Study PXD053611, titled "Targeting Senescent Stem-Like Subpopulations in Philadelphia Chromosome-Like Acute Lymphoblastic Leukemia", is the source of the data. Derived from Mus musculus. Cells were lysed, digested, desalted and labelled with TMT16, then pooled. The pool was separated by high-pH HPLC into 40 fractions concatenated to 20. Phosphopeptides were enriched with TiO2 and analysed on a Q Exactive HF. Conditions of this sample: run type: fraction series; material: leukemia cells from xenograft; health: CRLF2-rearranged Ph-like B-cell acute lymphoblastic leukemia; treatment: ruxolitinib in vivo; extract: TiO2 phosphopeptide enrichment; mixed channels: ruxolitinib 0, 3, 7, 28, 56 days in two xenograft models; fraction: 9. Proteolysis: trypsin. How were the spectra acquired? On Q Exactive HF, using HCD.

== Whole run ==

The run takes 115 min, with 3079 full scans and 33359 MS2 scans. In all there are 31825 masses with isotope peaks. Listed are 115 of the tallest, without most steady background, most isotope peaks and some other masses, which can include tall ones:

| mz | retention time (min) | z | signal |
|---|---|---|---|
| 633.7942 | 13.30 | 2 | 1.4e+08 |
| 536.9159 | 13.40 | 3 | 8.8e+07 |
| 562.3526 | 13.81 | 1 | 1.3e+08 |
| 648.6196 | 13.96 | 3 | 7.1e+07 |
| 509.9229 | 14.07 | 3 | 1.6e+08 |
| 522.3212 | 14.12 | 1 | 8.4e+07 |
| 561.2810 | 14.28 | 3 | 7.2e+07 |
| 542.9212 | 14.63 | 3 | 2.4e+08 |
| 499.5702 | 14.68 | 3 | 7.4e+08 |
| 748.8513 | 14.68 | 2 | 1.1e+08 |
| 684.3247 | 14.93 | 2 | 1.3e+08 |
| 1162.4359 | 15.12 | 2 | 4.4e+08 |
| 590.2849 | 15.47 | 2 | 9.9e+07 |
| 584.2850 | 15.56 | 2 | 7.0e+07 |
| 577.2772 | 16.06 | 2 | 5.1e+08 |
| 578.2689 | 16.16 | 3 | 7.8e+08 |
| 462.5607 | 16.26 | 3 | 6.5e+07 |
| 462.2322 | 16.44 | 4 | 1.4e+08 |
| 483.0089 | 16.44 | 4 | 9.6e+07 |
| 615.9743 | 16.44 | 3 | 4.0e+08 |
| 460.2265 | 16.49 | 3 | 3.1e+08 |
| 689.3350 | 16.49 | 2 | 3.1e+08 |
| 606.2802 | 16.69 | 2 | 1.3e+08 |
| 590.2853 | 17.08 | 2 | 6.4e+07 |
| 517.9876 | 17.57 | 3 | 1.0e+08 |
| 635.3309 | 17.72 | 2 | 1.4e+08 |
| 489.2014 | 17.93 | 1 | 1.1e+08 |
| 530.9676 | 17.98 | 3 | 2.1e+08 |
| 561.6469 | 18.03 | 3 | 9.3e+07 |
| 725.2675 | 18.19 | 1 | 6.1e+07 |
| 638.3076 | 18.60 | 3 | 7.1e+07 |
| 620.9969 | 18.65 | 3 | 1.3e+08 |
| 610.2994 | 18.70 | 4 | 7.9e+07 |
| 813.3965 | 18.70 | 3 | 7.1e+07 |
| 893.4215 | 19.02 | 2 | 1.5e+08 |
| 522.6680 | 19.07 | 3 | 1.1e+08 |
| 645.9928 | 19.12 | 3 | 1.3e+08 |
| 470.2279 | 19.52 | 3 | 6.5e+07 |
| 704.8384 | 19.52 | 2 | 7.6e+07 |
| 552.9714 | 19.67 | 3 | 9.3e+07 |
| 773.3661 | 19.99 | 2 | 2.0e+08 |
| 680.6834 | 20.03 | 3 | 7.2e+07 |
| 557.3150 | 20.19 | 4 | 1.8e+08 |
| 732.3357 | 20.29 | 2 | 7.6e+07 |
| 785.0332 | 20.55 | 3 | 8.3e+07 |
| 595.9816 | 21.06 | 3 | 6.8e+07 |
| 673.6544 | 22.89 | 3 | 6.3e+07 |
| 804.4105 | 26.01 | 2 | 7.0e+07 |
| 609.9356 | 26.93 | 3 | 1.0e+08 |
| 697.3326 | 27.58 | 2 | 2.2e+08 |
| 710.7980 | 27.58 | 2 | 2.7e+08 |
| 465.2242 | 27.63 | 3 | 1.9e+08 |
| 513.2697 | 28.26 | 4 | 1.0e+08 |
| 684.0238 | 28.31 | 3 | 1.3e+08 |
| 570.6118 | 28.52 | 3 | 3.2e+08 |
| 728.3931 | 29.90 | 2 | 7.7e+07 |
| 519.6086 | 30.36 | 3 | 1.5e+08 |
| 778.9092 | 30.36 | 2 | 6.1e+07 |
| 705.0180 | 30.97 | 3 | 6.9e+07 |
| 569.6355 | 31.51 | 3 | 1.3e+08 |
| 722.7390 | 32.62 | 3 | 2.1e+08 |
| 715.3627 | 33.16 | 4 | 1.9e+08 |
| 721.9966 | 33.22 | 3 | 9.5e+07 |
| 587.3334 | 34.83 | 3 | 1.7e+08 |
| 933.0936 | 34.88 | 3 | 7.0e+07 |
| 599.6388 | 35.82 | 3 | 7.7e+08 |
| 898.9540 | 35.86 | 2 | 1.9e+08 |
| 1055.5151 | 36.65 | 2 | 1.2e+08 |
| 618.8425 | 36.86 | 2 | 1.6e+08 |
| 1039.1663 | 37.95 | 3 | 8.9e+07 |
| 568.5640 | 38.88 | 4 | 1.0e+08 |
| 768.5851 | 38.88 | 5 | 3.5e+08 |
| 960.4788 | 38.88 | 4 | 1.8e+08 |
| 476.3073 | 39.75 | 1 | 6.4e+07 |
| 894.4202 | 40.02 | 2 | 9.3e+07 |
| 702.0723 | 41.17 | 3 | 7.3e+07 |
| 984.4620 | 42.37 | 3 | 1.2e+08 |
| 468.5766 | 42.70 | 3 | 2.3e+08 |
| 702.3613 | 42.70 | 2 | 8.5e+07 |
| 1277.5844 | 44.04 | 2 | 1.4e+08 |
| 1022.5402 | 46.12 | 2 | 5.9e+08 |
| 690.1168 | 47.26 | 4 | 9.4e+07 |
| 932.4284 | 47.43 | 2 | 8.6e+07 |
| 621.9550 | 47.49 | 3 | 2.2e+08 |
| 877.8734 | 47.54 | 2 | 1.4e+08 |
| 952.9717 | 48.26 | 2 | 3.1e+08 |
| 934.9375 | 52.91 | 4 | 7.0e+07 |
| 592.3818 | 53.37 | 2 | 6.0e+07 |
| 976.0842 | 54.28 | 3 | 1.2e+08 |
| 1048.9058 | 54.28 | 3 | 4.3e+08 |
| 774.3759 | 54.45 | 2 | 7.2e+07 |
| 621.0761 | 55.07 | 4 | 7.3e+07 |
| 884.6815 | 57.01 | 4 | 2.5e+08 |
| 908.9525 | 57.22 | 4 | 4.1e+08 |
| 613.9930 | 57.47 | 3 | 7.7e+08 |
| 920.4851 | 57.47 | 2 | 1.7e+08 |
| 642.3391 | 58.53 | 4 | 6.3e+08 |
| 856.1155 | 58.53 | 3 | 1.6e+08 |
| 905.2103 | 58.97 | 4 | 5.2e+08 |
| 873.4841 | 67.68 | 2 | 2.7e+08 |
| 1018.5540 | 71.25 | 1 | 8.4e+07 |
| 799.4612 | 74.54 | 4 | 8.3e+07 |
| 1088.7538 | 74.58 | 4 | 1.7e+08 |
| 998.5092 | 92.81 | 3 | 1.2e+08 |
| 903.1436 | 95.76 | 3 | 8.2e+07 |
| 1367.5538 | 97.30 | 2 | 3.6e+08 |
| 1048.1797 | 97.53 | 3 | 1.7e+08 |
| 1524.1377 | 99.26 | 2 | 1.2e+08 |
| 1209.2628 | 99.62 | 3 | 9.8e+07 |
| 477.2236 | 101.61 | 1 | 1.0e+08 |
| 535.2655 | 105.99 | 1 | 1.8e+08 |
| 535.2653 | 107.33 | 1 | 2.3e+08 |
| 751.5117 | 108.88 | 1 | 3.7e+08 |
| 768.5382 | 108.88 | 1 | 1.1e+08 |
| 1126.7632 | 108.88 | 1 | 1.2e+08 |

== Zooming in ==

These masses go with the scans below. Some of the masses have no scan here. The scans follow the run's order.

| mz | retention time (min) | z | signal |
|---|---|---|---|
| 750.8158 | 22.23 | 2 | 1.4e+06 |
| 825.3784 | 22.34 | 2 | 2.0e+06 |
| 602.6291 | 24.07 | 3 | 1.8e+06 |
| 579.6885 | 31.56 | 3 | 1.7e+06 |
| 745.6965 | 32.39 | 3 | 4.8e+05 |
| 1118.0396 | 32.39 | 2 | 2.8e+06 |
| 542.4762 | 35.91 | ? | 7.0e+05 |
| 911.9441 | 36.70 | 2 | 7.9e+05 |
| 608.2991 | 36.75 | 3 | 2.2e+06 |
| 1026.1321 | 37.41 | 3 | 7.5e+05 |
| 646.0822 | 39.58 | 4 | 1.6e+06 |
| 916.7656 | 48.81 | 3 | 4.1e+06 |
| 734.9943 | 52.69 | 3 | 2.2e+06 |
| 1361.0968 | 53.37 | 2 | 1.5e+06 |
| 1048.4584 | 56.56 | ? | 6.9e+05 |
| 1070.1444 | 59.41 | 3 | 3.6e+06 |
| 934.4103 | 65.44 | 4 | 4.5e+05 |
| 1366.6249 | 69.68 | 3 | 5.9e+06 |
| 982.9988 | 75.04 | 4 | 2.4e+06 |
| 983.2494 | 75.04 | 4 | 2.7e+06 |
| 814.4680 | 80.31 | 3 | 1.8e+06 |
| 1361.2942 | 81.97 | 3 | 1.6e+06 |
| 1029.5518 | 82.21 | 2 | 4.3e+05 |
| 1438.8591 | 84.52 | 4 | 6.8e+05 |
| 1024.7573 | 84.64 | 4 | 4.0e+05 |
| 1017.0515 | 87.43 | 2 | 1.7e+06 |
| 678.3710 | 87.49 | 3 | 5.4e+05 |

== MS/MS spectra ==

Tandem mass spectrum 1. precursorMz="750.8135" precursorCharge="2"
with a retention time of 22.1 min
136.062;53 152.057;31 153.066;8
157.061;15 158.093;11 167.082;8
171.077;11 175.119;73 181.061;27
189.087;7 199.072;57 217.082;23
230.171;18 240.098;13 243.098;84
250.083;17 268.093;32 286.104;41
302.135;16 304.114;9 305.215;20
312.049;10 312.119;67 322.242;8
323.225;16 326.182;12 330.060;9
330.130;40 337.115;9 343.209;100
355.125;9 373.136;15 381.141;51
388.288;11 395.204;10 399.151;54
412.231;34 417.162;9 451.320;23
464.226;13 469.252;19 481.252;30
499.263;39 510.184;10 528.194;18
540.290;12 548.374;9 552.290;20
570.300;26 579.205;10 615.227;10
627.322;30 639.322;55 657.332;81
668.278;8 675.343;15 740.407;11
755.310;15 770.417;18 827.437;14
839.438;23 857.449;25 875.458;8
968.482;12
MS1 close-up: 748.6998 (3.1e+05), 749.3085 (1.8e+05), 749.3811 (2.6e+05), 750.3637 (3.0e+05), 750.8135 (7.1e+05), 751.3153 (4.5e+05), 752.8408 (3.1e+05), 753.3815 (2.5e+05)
Best hit: [+42.0106]-AESSESLSASS[+79.9663]PAR (98%)
Explained peaks:
ion	m/z
y(1)-NH3	158.093
y(1)	175.119
internal ES-CO	189.087
internal ES-H2O	199.072
internal ES	217.082
b(2)	243.098
internal ESS-H2O	286.104
a(3)	302.135
internal ESS	304.114
b(3)-H2O	312.119
y(3)-NH3	326.182
b(3)	330.130
y(3)	343.209
b(4)-H2O	399.151
y(4)-H3PO4	412.231
b(4)	417.162
y(5)-H3PO4	499.263
b(5)-H2O	528.194
y(6)-H3PO4	570.300
b(6)-H2O	615.227
y(7)-H3PO4	657.332
y(6)	668.278
y(7)	755.310
y(8)-H3PO4	770.417
y(9)-H3PO4	857.449

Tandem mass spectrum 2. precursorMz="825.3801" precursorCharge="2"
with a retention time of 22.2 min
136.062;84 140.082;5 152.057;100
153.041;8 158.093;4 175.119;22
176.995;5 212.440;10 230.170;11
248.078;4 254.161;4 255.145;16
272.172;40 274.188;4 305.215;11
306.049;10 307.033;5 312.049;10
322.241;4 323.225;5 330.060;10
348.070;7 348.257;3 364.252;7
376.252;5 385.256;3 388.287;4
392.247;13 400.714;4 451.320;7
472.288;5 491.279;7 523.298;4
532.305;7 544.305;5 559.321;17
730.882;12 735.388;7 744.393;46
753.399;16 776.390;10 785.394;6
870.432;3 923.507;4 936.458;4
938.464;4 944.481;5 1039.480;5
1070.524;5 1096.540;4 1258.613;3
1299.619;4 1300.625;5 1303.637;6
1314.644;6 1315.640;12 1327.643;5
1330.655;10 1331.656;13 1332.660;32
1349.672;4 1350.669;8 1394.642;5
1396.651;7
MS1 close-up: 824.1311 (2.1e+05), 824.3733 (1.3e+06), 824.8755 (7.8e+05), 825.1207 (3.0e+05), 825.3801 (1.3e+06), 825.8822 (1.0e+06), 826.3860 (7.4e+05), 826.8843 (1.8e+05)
Best hit: [+304.2071]-SM[+15.9949]S[+79.9663]QQESSIPR (98%)
Explained peaks:
ion	m/z
y(1)-NH3	158.093
y(1)	175.119
y(2)-H2O	254.161
y(2)-NH3	255.145
y(2)	272.172
tag ion	305.215
a(1)	364.252
y(3)	385.256
b(1)	392.247
y(4)	472.288
y(5)	559.321
parent-H3PO4++	776.390
y(8)	944.481

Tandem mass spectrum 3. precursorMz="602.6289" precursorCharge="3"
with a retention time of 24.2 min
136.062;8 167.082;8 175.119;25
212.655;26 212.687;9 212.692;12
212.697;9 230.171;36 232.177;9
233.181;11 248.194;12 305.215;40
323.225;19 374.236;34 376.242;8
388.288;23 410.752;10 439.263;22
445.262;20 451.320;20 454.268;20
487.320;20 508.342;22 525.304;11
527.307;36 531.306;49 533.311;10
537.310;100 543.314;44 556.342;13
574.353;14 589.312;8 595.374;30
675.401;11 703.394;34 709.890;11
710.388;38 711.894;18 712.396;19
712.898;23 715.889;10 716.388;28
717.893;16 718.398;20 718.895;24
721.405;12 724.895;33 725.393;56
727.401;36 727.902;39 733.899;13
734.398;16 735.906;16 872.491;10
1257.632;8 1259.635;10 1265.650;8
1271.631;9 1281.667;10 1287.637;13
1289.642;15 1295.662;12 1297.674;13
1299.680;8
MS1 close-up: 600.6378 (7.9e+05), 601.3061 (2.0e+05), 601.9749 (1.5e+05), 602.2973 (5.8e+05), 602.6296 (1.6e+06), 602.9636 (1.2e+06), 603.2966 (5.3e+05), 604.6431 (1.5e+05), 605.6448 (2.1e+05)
Best hit: [+304.2071]-S[+79.9663]ISESS[+79.9663]RSGK[+304.2071] (70%) / [+304.2071]-SIS[+79.9663]ESS[+79.9663]RSGK[+304.2071] (10%) / [+304.2071]-S[+79.9663]ISES[+79.9663]SRSGK[+304.2071] (5%)
Explained peaks, taking the likeliest candidate:
ion	m/z
tag ion	305.215
y(4)++	376.242
y(5)-H3PO4++	410.752
y(1)	451.320
y(6)-H3PO4++	454.268
b(2)-H3PO4	487.320
y(2)	508.342
b(3)-H3PO4	574.353
y(3)	595.374
b(4)-H3PO4	703.394

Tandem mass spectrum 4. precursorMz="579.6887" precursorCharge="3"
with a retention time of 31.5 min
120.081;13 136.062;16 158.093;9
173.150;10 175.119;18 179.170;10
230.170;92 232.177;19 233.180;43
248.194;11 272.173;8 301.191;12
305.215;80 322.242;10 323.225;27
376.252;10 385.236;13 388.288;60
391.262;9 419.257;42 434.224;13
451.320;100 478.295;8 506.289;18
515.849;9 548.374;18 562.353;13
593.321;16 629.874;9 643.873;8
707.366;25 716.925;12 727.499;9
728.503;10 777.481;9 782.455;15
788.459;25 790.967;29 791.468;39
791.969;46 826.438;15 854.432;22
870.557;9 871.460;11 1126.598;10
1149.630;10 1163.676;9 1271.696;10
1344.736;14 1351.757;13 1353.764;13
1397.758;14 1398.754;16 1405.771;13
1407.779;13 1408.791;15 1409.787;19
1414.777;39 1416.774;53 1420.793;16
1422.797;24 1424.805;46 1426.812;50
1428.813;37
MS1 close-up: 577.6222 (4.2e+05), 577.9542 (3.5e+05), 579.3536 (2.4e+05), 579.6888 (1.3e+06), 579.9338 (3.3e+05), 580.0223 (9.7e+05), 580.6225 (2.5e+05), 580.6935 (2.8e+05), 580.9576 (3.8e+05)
Best hit: [+304.2071]-NSSNFK[+304.2071]K[+304.2071] (98%)
Explained peaks:
ion	m/z
Imm-F	120.081
tag ion	305.215
a(1)	391.262
b(1)	419.257
y(1)	451.320
a(2)	478.295
b(2)	506.289
y(3)++	515.849
b(3)	593.321
b(6)++	643.873
b(4)	707.366
a(5)	826.438
b(5)	854.432

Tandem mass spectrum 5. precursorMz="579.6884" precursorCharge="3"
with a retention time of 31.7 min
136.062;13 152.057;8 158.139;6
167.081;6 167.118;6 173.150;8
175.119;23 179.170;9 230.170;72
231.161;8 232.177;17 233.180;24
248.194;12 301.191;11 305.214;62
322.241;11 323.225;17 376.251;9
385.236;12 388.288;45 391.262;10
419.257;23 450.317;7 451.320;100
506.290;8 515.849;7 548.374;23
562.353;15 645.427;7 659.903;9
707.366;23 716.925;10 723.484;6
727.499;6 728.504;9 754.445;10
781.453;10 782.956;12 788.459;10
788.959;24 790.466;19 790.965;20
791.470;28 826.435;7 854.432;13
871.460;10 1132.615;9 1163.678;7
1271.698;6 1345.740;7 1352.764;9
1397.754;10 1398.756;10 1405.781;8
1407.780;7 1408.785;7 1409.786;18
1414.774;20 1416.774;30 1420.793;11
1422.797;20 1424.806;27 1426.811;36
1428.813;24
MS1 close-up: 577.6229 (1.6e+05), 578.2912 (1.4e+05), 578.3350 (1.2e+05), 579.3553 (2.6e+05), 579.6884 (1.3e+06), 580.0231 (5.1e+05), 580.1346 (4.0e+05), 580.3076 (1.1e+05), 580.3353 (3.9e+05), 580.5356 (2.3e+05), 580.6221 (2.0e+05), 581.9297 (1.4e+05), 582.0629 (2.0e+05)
The same precursor as scan 4 and at about the same time. The peaks in common include scan 4's b(1), b(2), b(4), b(5), y(1) and y(3)++.
Best hit: [+304.2071]-NSSNFK[+304.2071]K[+304.2071] (90%)
Explained peaks:
ion	m/z
tag ion	305.214
a(1)	391.262
b(1)	419.257
y(1)	451.320
b(2)	506.290
y(3)++	515.849
y(6)++	659.903
b(4)	707.366
a(5)	826.435
b(5)	854.432

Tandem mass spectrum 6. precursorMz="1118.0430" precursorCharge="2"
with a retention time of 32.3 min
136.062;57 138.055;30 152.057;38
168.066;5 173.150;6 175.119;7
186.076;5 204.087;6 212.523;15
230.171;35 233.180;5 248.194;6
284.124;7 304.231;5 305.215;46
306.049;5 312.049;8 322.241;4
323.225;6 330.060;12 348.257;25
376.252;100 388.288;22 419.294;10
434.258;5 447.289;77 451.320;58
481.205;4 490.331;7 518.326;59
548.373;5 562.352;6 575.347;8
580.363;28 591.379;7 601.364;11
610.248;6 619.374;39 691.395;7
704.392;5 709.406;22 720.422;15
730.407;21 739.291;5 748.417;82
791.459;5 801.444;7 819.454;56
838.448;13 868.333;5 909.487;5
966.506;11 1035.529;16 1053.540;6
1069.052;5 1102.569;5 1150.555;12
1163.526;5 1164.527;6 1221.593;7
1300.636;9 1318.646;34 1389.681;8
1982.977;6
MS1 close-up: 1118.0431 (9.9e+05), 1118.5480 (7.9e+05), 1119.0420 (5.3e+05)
Best hit: [+304.2071]-AAATEAPADS[+79.9663]GAEEEK[+304.2071] (99%)
Explained peaks:
ion	m/z
internal PAD	284.124
tag ion	305.215
a(1)	348.257
b(1)	376.252
a(2)	419.294
b(2)	447.289
y(1)	451.320
a(3)	490.331
b(3)	518.326
y(2)-H2O	562.352
y(2)	580.363
a(4)	591.379
b(4)-H2O	601.364
b(4)	619.374
y(3)-H2O	691.395
y(3)	709.406
a(5)	720.422
b(5)-H2O	730.407
b(5)	748.417
a(6)	791.459
b(6)-H2O	801.444
b(6)	819.454
y(4)	838.448
y(5)	909.487
y(6)	966.506
y(7)-H3PO4	1035.529
parent-H3PO4++	1069.052
b(9)	1102.569
y(8)-H3PO4	1150.555
y(9)-H3PO4	1221.593
y(10)-H3PO4	1318.646
y(11)-H3PO4	1389.681

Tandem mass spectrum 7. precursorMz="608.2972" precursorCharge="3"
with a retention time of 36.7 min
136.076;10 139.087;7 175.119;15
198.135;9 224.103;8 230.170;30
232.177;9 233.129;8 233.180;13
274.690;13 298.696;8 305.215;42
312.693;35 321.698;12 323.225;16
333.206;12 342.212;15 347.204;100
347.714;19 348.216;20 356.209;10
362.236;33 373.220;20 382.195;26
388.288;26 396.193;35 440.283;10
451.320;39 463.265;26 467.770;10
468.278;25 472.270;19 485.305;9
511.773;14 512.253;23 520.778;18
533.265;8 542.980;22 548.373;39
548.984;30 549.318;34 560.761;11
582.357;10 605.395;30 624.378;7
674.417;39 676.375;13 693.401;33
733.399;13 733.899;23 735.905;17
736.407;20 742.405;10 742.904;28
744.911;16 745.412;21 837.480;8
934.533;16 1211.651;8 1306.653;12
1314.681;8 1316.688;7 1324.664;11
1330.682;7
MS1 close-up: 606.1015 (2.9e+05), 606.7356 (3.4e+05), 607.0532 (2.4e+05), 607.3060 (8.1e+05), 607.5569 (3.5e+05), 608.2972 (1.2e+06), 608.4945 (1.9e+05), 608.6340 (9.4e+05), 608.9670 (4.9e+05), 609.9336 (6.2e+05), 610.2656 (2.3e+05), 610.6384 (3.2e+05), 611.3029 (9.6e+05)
Best hit: [+304.2071]-YRS[+79.9663]PYS[+79.9663]GPK[+304.2071] (99%)
Explained peaks:
ion	m/z
Imm-Y	136.076
y(2)++	274.690
tag ion	305.215
b(2)++	312.693
b(3)-H3PO4++	347.204
b(3)++	396.193
a(1)	440.283
y(1)	451.320
y(6)-H3PO4++	467.770
b(1)	468.278
y(2)	548.373
b(6)-H3PO4++	560.761
y(3)	605.395
b(2)	624.378
y(4)-H3PO4	674.417
b(3)-H3PO4	693.401
y(5)-H3PO4	837.480
y(6)-H3PO4	934.533

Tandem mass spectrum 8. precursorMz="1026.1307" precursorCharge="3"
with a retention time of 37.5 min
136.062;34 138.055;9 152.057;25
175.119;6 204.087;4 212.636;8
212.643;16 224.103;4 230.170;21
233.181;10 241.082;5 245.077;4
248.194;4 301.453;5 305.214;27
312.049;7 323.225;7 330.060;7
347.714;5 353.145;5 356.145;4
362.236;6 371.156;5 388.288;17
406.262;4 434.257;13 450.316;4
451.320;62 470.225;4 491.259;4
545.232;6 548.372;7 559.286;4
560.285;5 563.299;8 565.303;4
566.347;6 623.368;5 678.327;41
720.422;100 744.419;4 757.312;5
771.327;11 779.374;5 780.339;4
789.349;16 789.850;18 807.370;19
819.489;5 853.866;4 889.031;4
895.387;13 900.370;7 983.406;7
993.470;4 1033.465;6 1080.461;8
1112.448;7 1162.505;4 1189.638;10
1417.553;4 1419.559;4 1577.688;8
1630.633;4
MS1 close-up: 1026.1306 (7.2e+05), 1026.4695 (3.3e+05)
Best hit: no confident match

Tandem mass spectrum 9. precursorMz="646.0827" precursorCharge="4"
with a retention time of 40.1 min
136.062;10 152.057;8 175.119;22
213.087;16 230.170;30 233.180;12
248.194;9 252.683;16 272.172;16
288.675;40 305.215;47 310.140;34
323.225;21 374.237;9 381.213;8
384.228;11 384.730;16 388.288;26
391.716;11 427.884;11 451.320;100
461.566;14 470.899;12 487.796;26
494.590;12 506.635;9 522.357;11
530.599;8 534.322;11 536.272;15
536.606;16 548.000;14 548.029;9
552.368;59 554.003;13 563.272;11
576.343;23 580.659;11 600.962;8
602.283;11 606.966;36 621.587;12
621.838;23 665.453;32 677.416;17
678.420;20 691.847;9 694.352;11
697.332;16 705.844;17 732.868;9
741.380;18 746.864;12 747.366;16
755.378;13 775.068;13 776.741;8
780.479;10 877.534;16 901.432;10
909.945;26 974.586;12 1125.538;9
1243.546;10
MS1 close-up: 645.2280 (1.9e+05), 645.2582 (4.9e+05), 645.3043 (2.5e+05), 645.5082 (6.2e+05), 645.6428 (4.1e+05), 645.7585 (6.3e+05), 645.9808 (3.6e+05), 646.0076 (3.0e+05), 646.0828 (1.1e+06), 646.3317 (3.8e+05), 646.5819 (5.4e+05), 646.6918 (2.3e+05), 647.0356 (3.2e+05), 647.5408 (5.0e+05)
Best hit: [+304.2071]-RDHS[+79.9663]NNDREVPPDITK[+304.2071] (99%)
Explained peaks:
ion	m/z
b(2)++	288.675
tag ion	305.215
internal PPD	310.140
b(4)-H3PO4++	391.716
y(1)	451.320
y(6)++	487.796
y(2)	552.368
b(7)-H3PO4++	563.272
b(2)	576.343
parent-H3PO4++++	621.587
parent-H3PO4++++ 13C	621.838
y(3)	665.453
b(9)-H3PO4++	705.844
b(10)-H3PO4++	755.378
y(4)	780.479
y(5)	877.534
b(13)-H3PO4++	909.945
y(6)	974.586
b(7)-H3PO4	1125.538

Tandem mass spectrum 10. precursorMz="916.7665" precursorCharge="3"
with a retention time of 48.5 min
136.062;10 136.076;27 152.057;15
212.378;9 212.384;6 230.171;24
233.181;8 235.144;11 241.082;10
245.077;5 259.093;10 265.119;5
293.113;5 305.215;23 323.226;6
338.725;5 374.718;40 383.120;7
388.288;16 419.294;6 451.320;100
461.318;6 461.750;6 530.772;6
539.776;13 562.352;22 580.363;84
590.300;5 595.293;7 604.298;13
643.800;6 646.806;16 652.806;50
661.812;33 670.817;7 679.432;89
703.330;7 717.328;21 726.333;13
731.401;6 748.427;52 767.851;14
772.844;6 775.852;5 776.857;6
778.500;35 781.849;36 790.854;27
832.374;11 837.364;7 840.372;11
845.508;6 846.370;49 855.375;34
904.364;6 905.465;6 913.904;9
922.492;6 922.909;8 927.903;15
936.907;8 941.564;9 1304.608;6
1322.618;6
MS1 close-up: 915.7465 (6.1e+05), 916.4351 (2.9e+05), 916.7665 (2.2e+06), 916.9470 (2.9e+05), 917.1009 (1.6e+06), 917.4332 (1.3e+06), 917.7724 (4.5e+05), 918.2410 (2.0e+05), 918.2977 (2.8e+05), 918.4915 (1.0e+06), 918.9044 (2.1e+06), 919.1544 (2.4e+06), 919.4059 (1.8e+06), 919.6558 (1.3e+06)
Best hit: [+304.2071]-RTADSSSS[+79.9663]EDEEEYVVEK[+304.2071] (70%) / [+304.2071]-RTADSSS[+79.9663]SEDEEEYVVEK[+304.2071] (30%)
Explained peaks, taking the likeliest candidate:
ion	m/z
Imm-Y	136.076
internal EE-H2O	241.082
internal ED	245.077
internal EE	259.093
internal EY-CO	265.119
internal EY	293.113
tag ion	305.215
b(4)++	374.718
y(1)	451.320
b(1)	461.318
b(6)++	461.750
b(8)-H3PO4++	539.776
y(2)-H2O	562.352
y(2)	580.363
b(9)-H3PO4++	604.298
b(10)-H3PO4++	661.812
y(3)	679.432
b(11)-H3PO4++	726.333
b(4)-NH3	731.401
b(4)	748.427
y(4)	778.500
b(12)-H3PO4++	790.854
b(13)-H3PO4++	855.375
b(13)++	904.364
b(6)-NH3	905.465
y(12)++	913.904
b(6)	922.492
b(14)-H3PO4++	936.907
y(5)	941.564
b(10)-H3PO4	1322.618

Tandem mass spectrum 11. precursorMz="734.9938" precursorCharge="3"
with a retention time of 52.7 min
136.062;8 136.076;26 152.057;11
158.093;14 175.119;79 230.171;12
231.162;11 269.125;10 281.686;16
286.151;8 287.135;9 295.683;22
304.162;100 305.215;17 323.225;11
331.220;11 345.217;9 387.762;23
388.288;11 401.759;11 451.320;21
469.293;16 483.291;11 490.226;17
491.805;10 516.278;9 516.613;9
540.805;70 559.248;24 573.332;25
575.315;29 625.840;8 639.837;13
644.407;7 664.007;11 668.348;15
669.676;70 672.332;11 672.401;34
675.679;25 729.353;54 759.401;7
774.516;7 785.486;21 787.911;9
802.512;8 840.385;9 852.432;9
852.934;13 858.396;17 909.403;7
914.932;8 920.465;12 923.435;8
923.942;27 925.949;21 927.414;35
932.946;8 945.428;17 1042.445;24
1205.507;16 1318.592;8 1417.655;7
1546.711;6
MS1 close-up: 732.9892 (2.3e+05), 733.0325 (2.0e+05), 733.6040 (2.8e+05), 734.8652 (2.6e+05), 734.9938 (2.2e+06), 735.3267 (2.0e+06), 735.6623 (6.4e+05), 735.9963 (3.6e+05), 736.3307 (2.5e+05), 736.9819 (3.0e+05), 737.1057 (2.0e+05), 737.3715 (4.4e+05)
Best hit: [+304.2071]-REVLYDS[+79.9663]EGLS[+79.9663]ADER (99%)
Explained peaks:
ion	m/z
Imm-Y	136.076
y(1)-NH3	158.093
y(1)	175.119
b(1)++	231.162
y(2)-H2O	286.151
y(2)-NH3	287.135
b(2)++	295.683
y(2)	304.162
tag ion	305.215
b(3)++	345.217
b(4)++	401.759
b(5)++	483.291
y(4)	490.226
b(6)++	540.805
y(5)-H3PO4	559.248
b(2)-NH3	573.332
b(7)-H3PO4++	575.315
b(8)-H3PO4++	639.837
b(9)-H3PO4++	668.348
y(6)-H3PO4	672.332
b(3)-NH3	672.401
y(7)-H3PO4	729.353
a(4)	774.516
b(4)-NH3	785.486
b(4)	802.512
y(8)-H3PO4	858.396

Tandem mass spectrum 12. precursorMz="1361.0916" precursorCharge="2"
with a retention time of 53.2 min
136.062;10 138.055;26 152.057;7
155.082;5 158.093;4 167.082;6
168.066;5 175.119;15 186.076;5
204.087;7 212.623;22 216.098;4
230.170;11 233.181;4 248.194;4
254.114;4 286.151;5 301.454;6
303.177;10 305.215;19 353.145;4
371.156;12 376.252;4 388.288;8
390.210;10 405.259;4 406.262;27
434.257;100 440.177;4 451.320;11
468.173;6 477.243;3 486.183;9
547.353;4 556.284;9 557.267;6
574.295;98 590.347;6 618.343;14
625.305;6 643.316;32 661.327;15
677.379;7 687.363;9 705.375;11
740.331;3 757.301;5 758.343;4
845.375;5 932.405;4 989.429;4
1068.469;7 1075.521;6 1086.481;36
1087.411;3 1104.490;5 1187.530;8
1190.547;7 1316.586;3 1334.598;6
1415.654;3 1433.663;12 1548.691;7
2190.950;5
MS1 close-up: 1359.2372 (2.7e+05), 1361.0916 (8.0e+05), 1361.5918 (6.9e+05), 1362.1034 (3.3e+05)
Best hit: [+304.2071]-EPSSPGTDDVFTPGSSDS[+79.9663]PSSQR (85%) / [+304.2071]-EPSSPGTDDVFTPGSS[+79.9663]DSPSSQR (5%)
Explained peaks, taking the likeliest candidate:
ion	m/z
internal PG	155.082
y(1)-NH3	158.093
y(1)	175.119
internal SQ	216.098
y(2)-NH3	286.151
y(2)	303.177
tag ion	305.215
internal PGTD	371.156
y(3)	390.210
a(1)	406.262
b(1)	434.257
y(4)	477.243
internal PGTDD	486.183
y(5)-H2O	556.284
y(5)-NH3	557.267
y(5)	574.295
a(3)	590.347
b(3)	618.343
y(6)-H3PO4	643.316
a(4)	677.379
b(4)-H2O	687.363
b(4)	705.375
y(7)-H3PO4	758.343
y(8)-H3PO4	845.375
y(9)-H3PO4	932.405
y(10)-H3PO4	989.429
b(8)	1075.521
y(11)-H3PO4	1086.481
y(10)	1087.411
y(12)-H3PO4	1187.530
b(9)	1190.547
y(13)-H3PO4	1334.598
y(14)-H3PO4	1433.663
y(15)-H3PO4	1548.691

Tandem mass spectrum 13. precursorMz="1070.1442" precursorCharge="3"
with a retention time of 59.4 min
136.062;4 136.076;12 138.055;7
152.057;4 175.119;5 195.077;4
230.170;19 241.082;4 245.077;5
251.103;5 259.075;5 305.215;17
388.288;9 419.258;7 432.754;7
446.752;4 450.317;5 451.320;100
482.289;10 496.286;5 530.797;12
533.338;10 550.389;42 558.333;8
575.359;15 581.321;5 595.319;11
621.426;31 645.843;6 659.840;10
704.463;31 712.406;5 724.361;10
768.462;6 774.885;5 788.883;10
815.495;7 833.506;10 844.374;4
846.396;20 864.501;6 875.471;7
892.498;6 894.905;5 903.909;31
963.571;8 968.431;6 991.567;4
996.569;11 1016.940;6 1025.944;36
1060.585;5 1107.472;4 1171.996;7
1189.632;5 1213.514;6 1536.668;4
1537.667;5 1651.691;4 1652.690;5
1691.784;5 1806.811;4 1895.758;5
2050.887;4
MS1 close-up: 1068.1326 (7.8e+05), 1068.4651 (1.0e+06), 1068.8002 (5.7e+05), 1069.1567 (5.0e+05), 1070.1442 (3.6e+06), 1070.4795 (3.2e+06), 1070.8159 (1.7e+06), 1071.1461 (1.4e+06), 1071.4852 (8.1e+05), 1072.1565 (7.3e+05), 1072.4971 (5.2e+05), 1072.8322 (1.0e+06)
Best hit: [+304.2071]-NRPGYVS[+79.9663]EEEEDDEDYEM[+15.9949]AVK[+304.2071] (99%)
Explained peaks:
ion	m/z
Imm-Y	136.076
internal ED	245.077
tag ion	305.215
b(1)	419.258
b(5)++	446.752
y(1)	451.320
b(6)++	496.286
y(2)	550.389
b(2)-NH3	558.333
b(2)	575.359
b(8)-H3PO4++	595.319
y(3)	621.426
b(9)-H3PO4++	659.840
y(4)-CH4SO	704.463
b(4)-NH3	712.406
b(10)-H3PO4++	724.361
y(4)	768.462
b(11)-H3PO4++	788.883
y(5)-CH4SO	833.506
b(12)-H3PO4++	846.396
a(5)	864.501
b(5)-NH3	875.471
b(5)	892.498
b(13)-H3PO4++	903.909
a(6)	963.571
b(14)-H3PO4++	968.431
b(6)	991.567
y(6)-CH4SO	996.569
y(14)++	1025.944
b(16)-H3PO4++	1107.472
b(17)-H3PO4++	1171.996
b(8)-H3PO4	1189.632
b(12)-H3PO4	1691.784
b(13)-H3PO4	1806.811

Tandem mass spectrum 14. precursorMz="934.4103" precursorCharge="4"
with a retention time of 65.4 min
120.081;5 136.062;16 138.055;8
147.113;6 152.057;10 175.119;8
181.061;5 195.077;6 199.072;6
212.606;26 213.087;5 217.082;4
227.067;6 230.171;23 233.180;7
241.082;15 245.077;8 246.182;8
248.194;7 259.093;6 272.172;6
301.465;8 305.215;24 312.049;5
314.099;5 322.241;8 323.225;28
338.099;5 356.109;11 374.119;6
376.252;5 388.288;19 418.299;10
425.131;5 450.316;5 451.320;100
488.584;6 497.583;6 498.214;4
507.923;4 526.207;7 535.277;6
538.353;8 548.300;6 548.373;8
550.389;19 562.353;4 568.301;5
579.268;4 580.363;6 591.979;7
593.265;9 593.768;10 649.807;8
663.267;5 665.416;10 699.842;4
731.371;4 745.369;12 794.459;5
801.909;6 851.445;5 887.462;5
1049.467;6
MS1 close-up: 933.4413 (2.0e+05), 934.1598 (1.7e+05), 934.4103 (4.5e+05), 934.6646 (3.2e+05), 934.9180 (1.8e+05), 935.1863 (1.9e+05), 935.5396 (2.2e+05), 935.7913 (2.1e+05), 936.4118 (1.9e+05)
Best hit: no confident match

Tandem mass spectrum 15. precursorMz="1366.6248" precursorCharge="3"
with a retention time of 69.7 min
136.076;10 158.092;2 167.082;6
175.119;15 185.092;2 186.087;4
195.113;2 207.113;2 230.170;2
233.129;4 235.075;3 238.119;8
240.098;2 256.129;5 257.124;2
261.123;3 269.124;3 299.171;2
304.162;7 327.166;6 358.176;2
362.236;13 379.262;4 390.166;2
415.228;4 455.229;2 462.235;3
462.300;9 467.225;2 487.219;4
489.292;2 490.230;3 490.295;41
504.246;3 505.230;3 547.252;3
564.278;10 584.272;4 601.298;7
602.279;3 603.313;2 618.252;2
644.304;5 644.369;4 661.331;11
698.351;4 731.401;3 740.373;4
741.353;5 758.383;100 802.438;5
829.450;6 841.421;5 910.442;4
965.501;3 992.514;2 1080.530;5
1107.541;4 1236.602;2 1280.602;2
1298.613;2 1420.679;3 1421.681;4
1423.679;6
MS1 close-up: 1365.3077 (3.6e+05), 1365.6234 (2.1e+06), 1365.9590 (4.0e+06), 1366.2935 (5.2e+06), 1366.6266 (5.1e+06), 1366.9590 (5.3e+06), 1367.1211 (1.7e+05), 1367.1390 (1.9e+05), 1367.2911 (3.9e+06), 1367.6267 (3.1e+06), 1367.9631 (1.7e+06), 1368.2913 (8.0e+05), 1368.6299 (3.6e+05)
Best hit: [+304.2071]-GQPGSAYDGTGQPSAAYLSM[+15.9949]SQGAVANANST[+79.9663]PPPYER (80%) / [+304.2071]-GQPGSAYDGTGQPSAAYLSM[+15.9949]SQGAVANANS[+79.9663]TPPPYER (5%)
Explained peaks, taking the likeliest candidate:
ion	m/z
Imm-Y	136.076
y(1)-NH3	158.092
internal PS-H2O	167.082
y(1)	175.119
internal PS	185.092
internal GQ	186.087
internal PP	195.113
internal PY-CO	233.129
internal SM[+15.9949]	235.075
internal PSA-H2O	238.119
internal PSA	256.129
internal QGA	257.124
internal PY	261.123
internal GAVA	299.171
y(2)	304.162
internal PSAA	327.166
internal PPY	358.176
b(1)	362.236
internal PYE	390.166
internal PPPY	455.229
a(2)	462.300
y(3)	467.225
internal PPYE	487.219
internal PSAAY	490.230
b(2)	490.295
y(4)-NH3	547.252
y(4)	564.278
internal PPPYE	584.272
internal PSAAYL	603.313
y(5)-NH3	644.304
b(4)	644.369
y(5)	661.331
b(5)	731.401
y(6)-H2O	740.373
y(6)-NH3	741.353
y(6)	758.383
b(6)	802.438
y(7)-H3PO4	841.421
b(7)	965.501
b(8)	1080.530
y(12)-H3PO4	1298.613
b(12)	1423.679

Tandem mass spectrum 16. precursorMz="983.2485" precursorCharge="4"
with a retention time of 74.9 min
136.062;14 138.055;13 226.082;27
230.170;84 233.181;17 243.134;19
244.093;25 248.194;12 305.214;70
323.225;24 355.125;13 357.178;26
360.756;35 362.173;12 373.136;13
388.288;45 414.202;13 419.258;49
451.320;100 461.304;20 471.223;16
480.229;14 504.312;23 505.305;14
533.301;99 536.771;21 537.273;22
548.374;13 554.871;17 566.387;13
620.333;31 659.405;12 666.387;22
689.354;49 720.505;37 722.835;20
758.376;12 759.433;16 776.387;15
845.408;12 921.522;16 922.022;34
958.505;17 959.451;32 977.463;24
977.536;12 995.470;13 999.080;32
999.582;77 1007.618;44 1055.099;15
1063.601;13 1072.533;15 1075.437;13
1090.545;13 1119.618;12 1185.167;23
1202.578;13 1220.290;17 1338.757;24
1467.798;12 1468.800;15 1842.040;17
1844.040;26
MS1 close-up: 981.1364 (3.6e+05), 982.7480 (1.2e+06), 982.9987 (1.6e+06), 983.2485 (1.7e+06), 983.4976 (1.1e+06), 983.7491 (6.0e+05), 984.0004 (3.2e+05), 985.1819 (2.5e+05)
Best hit: [+304.2071]-NNSS[+79.9663]SSNIENELEEPK[+304.2071]ETTEGTELRK[+304.2071] picked at isotope +2 (65%) / [+304.2071]-NNSSS[+79.9663]SNIENELEEPK[+304.2071]ETTEGTELRK[+304.2071] picked at isotope +2 (20%) / [+304.2071]-NNSSSS[+79.9663]NIENELEEPK[+304.2071]ETTEGTELRK[+304.2071] picked at isotope +2 (10%)
Explained peaks, taking the likeliest candidate:
ion	m/z
internal EN-H2O	226.082
internal IE	243.134
internal EN	244.093
tag ion	305.214
internal ENE-H2O	355.125
internal NIE	357.178
y(3)++	360.756
internal ENE	373.136
b(1)	419.258
y(1)	451.320
internal NIEN	471.223
y(6)++	504.312
a(2)	505.305
b(2)	533.301
b(3)	620.333
internal EPK[+304.2071]	659.405
y(12)+++	666.387
b(4)-H3PO4	689.354
y(3)	720.505
b(5)-H3PO4	776.387
b(7)-H3PO4	977.463
y(12)++	999.080
y(12)++ 13C	999.582
y(6)	1007.618
y(13)++	1063.601
b(7)	1075.437
b(8)-H3PO4	1090.545
y(9)	1338.757
y(10)	1467.798
y(10) 13C	1468.800

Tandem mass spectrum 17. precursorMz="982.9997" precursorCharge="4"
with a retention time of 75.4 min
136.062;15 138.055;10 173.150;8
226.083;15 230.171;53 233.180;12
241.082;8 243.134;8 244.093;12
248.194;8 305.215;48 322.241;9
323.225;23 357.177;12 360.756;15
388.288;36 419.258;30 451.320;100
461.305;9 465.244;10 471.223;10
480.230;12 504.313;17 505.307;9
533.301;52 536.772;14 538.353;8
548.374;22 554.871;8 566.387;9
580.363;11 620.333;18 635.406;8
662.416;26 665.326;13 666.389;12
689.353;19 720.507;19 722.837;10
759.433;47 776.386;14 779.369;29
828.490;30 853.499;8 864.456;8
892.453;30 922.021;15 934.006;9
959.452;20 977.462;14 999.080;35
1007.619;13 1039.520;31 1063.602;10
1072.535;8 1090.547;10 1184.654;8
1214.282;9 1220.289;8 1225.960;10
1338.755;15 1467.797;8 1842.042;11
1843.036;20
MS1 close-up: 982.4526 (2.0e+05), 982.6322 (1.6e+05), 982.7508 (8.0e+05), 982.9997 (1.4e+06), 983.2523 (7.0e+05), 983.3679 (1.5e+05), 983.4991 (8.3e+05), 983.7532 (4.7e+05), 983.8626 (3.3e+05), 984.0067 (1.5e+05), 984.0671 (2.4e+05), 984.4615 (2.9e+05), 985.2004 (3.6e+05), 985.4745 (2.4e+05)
Best hit: [+304.2071]-NNSS[+79.9663]SSNIENELEEPK[+304.2071]ETTEGTELRK[+304.2071] picked at isotope +1 (55%) / [+304.2071]-NNSSS[+79.9663]SNIENELEEPK[+304.2071]ETTEGTELRK[+304.2071] picked at isotope +1 (25%) / [+304.2071]-NNSSSS[+79.9663]NIENELEEPK[+304.2071]ETTEGTELRK[+304.2071] picked at isotope +1 (20%)
Explained peaks, taking the likeliest candidate:
ion	m/z
tag ion	305.215
internal NIE	357.177
y(3)++	360.756
b(1)	419.258
y(1)	451.320
internal NIEN	471.223
y(6)++	504.313
a(2)	505.307
b(2)	533.301
b(3)	620.333
y(12)+++	666.389
b(4)-H3PO4	689.353
y(3)	720.507
b(5)-H3PO4	776.386
b(7)-H3PO4	977.462
y(12)++	999.080
y(6)	1007.619
y(13)++	1063.602
b(8)-H3PO4	1090.547
y(9)	1338.755
y(10)	1467.797

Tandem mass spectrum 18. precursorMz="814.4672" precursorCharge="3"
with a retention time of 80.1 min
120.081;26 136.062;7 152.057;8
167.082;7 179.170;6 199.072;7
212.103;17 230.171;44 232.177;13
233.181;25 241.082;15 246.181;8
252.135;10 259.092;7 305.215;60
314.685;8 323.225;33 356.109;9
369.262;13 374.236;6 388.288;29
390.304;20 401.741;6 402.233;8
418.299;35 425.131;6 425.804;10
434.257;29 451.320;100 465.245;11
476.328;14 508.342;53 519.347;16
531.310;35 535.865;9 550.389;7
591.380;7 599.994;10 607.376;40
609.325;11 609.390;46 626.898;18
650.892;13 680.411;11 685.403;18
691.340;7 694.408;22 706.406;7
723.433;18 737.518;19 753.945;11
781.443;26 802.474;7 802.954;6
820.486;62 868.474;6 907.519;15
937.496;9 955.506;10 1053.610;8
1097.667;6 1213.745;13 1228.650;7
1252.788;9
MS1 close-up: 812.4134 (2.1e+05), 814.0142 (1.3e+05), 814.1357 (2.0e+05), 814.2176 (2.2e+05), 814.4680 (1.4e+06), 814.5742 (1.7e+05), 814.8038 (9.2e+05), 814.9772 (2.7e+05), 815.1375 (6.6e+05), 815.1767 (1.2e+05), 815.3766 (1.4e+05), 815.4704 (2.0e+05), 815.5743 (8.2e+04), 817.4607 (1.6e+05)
Best hit: [+304.2071]-LTFDSSFSPNTGK[+304.2071]K[+304.2071] (98%)
Explained peaks:
ion	m/z
Imm-F	120.081
tag ion	305.215
a(1)	390.304
b(1)	418.299
y(1)	451.320
b(2)	519.347
internal TGK[+304.2071]	591.380
y(6)++	626.898
b(4)	781.443
internal PNTGK[+304.2071]	802.474
b(5)	868.474
b(6)-H2O	937.496
b(6)	955.506
y(6)	1252.788

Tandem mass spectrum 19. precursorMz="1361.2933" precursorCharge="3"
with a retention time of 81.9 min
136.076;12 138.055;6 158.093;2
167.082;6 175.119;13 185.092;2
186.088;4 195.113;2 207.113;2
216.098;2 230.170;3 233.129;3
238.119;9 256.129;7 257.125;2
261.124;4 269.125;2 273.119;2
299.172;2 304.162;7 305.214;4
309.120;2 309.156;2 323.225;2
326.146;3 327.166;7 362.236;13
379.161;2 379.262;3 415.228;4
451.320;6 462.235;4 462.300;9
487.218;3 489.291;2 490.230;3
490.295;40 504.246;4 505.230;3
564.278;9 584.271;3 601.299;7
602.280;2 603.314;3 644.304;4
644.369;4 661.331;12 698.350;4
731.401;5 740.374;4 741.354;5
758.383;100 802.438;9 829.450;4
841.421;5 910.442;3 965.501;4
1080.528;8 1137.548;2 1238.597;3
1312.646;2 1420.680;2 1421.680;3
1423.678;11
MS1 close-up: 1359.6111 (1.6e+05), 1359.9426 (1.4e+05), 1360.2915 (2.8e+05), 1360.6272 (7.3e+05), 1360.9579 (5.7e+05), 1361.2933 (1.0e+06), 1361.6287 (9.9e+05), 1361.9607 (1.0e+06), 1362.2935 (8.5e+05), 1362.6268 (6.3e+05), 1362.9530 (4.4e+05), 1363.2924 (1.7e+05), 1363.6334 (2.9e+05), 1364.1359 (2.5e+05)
Best hit: [+304.2071]-GQPGSAYDGTGQPSAAYLSMSQGAVANANST[+79.9663]PPPYER (75%) / [+304.2071]-GQPGSAYDGTGQPSAAYLSMSQGAVANANS[+79.9663]TPPPYER (5%)
Explained peaks, taking the likeliest candidate:
ion	m/z
Imm-Y	136.076
y(1)-NH3	158.093
internal PS-H2O	167.082
y(1)	175.119
internal PS	185.092
internal GQ	186.088
internal PP	195.113
internal SQ	216.098
internal PY-CO	233.129
internal PSA-H2O	238.119
internal PSA	256.129
internal QGA	257.125
internal PY	261.124
internal SQG	273.119
internal GAVA	299.172
y(2)	304.162
tag ion	305.214
internal PSAA	327.166
b(1)	362.236
internal GSAY	379.161
a(2)	462.300
internal PPYE	487.218
internal PSAAY	490.230
b(2)	490.295
y(4)	564.278
internal PPPYE	584.271
internal PSAAYL	603.314
y(5)-NH3	644.304
b(4)	644.369
y(5)	661.331
b(5)	731.401
y(6)-H2O	740.374
y(6)-NH3	741.354
y(6)	758.383
b(6)	802.438
y(7)-H3PO4	841.421
b(7)	965.501
b(8)	1080.528
b(9)	1137.548
b(10)	1238.597
b(12)	1423.678

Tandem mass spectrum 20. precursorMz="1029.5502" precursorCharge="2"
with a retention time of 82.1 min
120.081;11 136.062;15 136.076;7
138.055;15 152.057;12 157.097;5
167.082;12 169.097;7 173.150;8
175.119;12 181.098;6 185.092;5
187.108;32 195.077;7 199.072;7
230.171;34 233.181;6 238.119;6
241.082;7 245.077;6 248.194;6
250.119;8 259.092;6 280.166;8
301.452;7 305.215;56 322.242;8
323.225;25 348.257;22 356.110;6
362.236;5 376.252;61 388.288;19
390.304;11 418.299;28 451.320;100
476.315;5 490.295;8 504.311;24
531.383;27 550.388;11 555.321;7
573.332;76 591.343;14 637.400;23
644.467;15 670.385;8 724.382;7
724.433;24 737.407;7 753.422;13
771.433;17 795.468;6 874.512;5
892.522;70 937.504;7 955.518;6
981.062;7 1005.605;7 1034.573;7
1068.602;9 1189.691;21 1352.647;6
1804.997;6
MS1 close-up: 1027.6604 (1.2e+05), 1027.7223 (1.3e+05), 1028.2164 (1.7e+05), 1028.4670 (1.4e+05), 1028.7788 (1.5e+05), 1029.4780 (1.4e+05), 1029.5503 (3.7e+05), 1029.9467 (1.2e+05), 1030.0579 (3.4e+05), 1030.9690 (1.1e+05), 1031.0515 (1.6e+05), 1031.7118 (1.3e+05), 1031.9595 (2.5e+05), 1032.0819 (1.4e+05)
Best hit: [+304.2071]-AQSPT[+79.9663]PSLPASWK[+304.2071] (85%) / [+304.2071]-AQS[+79.9663]PTPSLPASWK[+304.2071] (10%)
Explained peaks, taking the likeliest candidate:
ion	m/z
internal SP-CO	157.097
internal SP-H2O	167.082
internal PA	169.097
internal SP	185.092
tag ion	305.215
a(1)	348.257
b(1)	376.252
y(1)	451.320
a(2)	476.315
b(2)	504.311
b(3)-H2O	573.332
b(3)	591.343
y(2)	637.400
b(4)-H2O	670.385
y(3)	724.433
b(5)-H3PO4	771.433
y(4)	795.468
y(5)-H2O	874.512
y(5)	892.522
b(7)-H3PO4	955.518
y(6)	1005.605
b(8)-H3PO4	1068.602
y(8)	1189.691

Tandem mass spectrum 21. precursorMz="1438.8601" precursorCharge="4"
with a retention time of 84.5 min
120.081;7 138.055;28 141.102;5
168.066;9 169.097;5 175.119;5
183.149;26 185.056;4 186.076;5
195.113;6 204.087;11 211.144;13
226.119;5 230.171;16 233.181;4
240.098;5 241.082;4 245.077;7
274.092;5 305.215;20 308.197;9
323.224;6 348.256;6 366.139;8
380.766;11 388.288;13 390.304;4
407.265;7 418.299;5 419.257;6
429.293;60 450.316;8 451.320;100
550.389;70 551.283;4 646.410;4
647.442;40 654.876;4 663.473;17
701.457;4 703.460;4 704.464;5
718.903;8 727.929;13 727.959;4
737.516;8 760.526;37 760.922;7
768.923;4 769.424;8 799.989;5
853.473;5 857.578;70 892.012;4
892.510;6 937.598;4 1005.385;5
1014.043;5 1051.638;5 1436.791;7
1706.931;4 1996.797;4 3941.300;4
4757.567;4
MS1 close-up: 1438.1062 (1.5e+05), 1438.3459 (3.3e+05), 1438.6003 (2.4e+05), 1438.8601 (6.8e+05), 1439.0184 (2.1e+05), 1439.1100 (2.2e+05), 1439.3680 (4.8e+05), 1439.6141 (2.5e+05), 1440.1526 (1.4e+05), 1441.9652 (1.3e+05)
Best hit: [+304.2071]-NAK[+304.2071]K[+304.2071]EDS[+79.9663]DEDEDEEDEDDS[+79.9663]DEDEDDEEEDEFEPPIVK[+304.2071] picked at isotope +2 (90%)
Explained peaks:
ion	m/z
Imm-F	120.081
internal PI-CO	183.149
internal PP	195.113
internal PI	211.144
internal ED	245.077
tag ion	305.215
internal PPI	308.197
y(4)++	380.766
internal PPIV	407.265
b(1)	419.257
y(5)++	429.293
y(1)	451.320
y(2)	550.389
y(3)	663.473
y(4)	760.526
b(6)++	799.989
y(5)	857.578
b(8)-H3PO4++	892.012
b(8)-H3PO4++ 13C	892.510
b(10)-H3PO4++	1014.043

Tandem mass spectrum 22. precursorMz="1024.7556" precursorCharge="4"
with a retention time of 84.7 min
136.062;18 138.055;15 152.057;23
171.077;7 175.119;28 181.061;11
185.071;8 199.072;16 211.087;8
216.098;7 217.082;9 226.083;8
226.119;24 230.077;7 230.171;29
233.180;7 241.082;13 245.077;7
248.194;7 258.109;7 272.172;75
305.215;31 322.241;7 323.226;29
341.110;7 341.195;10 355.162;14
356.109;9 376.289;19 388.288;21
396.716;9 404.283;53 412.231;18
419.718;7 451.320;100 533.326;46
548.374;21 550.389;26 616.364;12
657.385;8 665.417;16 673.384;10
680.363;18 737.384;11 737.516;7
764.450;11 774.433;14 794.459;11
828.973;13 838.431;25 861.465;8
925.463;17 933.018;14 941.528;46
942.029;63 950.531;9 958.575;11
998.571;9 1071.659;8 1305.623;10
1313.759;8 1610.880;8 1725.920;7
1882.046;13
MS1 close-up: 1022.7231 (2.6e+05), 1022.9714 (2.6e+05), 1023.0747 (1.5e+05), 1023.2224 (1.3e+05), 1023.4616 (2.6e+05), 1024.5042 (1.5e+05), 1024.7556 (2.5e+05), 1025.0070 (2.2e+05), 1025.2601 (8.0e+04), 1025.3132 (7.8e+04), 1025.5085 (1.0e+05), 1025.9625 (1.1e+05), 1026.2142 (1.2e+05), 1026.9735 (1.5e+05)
Best hit: [+304.2071]-VEM[+15.9949]GTSSQNDVDM[+15.9949]SWIPQETLNQINK[+304.2071]AS[+79.9663]PR (90%)
Explained peaks:
ion	m/z
y(1)	175.119
y(2)	272.172
tag ion	305.215
y(3)-H3PO4	341.195
internal PQE	355.162
a(1)	376.289
b(1)	404.283
y(4)-H3PO4	412.231
b(2)	533.326
b(3)-CH4SO	616.364
y(9)-H3PO4++	657.385
b(4)-CH4SO	673.384
b(3)	680.363
b(4)	737.384
y(11)-H3PO4++	764.450
b(5)-CH4SO	774.433
y(12)-H3PO4++	828.973
b(5)	838.431
b(6)-CH4SO	861.465
b(6)	925.463
y(14)-H3PO4++	941.528
y(14)-H3PO4++ 13C	942.029
y(6)-H3PO4	958.575
y(7)-H3PO4	1071.659
b(10)-CH4SO	1305.623
y(9)-H3PO4	1313.759
y(14)-H3PO4	1882.046

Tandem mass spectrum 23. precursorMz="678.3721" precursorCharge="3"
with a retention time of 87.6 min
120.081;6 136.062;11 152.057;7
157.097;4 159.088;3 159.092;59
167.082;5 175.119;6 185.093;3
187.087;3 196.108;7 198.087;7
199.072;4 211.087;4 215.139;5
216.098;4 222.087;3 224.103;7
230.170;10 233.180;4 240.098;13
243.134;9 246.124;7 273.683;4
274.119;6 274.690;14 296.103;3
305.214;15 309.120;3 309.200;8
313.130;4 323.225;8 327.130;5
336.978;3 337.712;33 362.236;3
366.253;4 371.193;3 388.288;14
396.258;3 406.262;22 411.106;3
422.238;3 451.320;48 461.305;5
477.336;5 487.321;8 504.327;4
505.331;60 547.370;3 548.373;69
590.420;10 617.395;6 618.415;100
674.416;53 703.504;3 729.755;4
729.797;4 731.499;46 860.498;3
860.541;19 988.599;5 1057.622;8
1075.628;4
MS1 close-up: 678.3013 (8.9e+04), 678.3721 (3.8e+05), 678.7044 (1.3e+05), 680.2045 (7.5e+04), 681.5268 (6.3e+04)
Best hit: [+304.2071]-TVIIEQSWGS[+79.9663]PK[+304.2071] (99%)
Explained peaks:
ion	m/z
Imm-W	159.092
internal QS-H2O	198.087
internal IE-CO	215.139
internal QS	216.098
internal IE	243.134
internal SW-CO	246.124
internal SW	274.119
y(2)++	274.690
tag ion	305.214
y(3)-H3PO4++	309.200
y(4)-H3PO4++	337.712
internal IEQ	371.193
b(1)	406.262
internal WGS[+79.9663]	411.106
y(1)	451.320
a(2)	477.336
b(2)-H2O	487.321
b(2)	505.331
y(2)	548.373
a(3)	590.420
y(3)-H3PO4	617.395
b(3)	618.415
y(4)-H3PO4	674.416
a(4)	703.504
b(4)	731.499
y(5)-H3PO4	860.498
b(5)	860.541
b(6)	988.599
b(7)-H2O	1057.622
b(7)	1075.628

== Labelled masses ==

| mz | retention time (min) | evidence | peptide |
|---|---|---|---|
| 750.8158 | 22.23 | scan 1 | [+42.0106]-AESSESLSASS[+79.9663]PAR |
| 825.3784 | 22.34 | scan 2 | [+304.2071]-SM[+15.9949]S[+79.9663]QQESSIPR |
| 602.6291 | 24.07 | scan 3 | [+304.2071]-S[+79.9663]ISESS[+79.9663]RSGK[+304.2071] (site uncertain) |
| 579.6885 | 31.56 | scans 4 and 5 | [+304.2071]-NSSNFK[+304.2071]K[+304.2071] |
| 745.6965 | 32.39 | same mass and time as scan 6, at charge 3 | [+304.2071]-AAATEAPADS[+79.9663]GAEEEK[+304.2071] |
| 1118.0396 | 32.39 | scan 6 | [+304.2071]-AAATEAPADS[+79.9663]GAEEEK[+304.2071] |
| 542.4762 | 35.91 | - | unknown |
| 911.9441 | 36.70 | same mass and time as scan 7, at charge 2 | [+304.2071]-YRS[+79.9663]PYS[+79.9663]GPK[+304.2071] |
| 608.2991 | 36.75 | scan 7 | [+304.2071]-YRS[+79.9663]PYS[+79.9663]GPK[+304.2071] |
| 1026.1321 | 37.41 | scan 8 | unknown |
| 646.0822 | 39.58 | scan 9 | [+304.2071]-RDHS[+79.9663]NNDREVPPDITK[+304.2071] |
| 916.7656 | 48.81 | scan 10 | [+304.2071]-RTADSSSS[+79.9663]EDEEEYVVEK[+304.2071] (site uncertain) |
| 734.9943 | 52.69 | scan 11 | [+304.2071]-REVLYDS[+79.9663]EGLS[+79.9663]ADER |
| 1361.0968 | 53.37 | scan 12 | [+304.2071]-EPSSPGTDDVFTPGSSDS[+79.9663]PSSQR (site uncertain) |
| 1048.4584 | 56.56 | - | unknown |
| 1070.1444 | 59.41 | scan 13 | [+304.2071]-NRPGYVS[+79.9663]EEEEDDEDYEM[+15.9949]AVK[+304.2071] |
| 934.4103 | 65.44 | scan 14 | unknown |
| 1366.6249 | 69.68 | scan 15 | [+304.2071]-GQPGSAYDGTGQPSAAYLSM[+15.9949]SQGAVANANST[+79.9663]PPPYER (site uncertain) |
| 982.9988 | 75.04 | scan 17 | [+304.2071]-NNSS[+79.9663]SSNIENELEEPK[+304.2071]ETTEGTELRK[+304.2071] picked at isotope +1 (site uncertain) |
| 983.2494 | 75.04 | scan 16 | [+304.2071]-NNSS[+79.9663]SSNIENELEEPK[+304.2071]ETTEGTELRK[+304.2071] picked at isotope +2 (site uncertain) |
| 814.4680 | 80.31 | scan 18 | [+304.2071]-LTFDSSFSPNTGK[+304.2071]K[+304.2071] |
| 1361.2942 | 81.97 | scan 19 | [+304.2071]-GQPGSAYDGTGQPSAAYLSMSQGAVANANST[+79.9663]PPPYER (site uncertain) |
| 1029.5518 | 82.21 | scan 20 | [+304.2071]-AQSPT[+79.9663]PSLPASWK[+304.2071] (site uncertain) |
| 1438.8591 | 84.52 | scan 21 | [+304.2071]-NAK[+304.2071]K[+304.2071]EDS[+79.9663]DEDEDEEDEDDS[+79.9663]DEDEDDEEEDEFEPPIVK[+304.2071] picked at isotope +2 |
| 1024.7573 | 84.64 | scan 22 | [+304.2071]-VEM[+15.9949]GTSSQNDVDM[+15.9949]SWIPQETLNQINK[+304.2071]AS[+79.9663]PR |
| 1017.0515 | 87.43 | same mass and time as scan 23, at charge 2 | [+304.2071]-TVIIEQSWGS[+79.9663]PK[+304.2071] |
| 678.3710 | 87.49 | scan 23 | [+304.2071]-TVIIEQSWGS[+79.9663]PK[+304.2071] |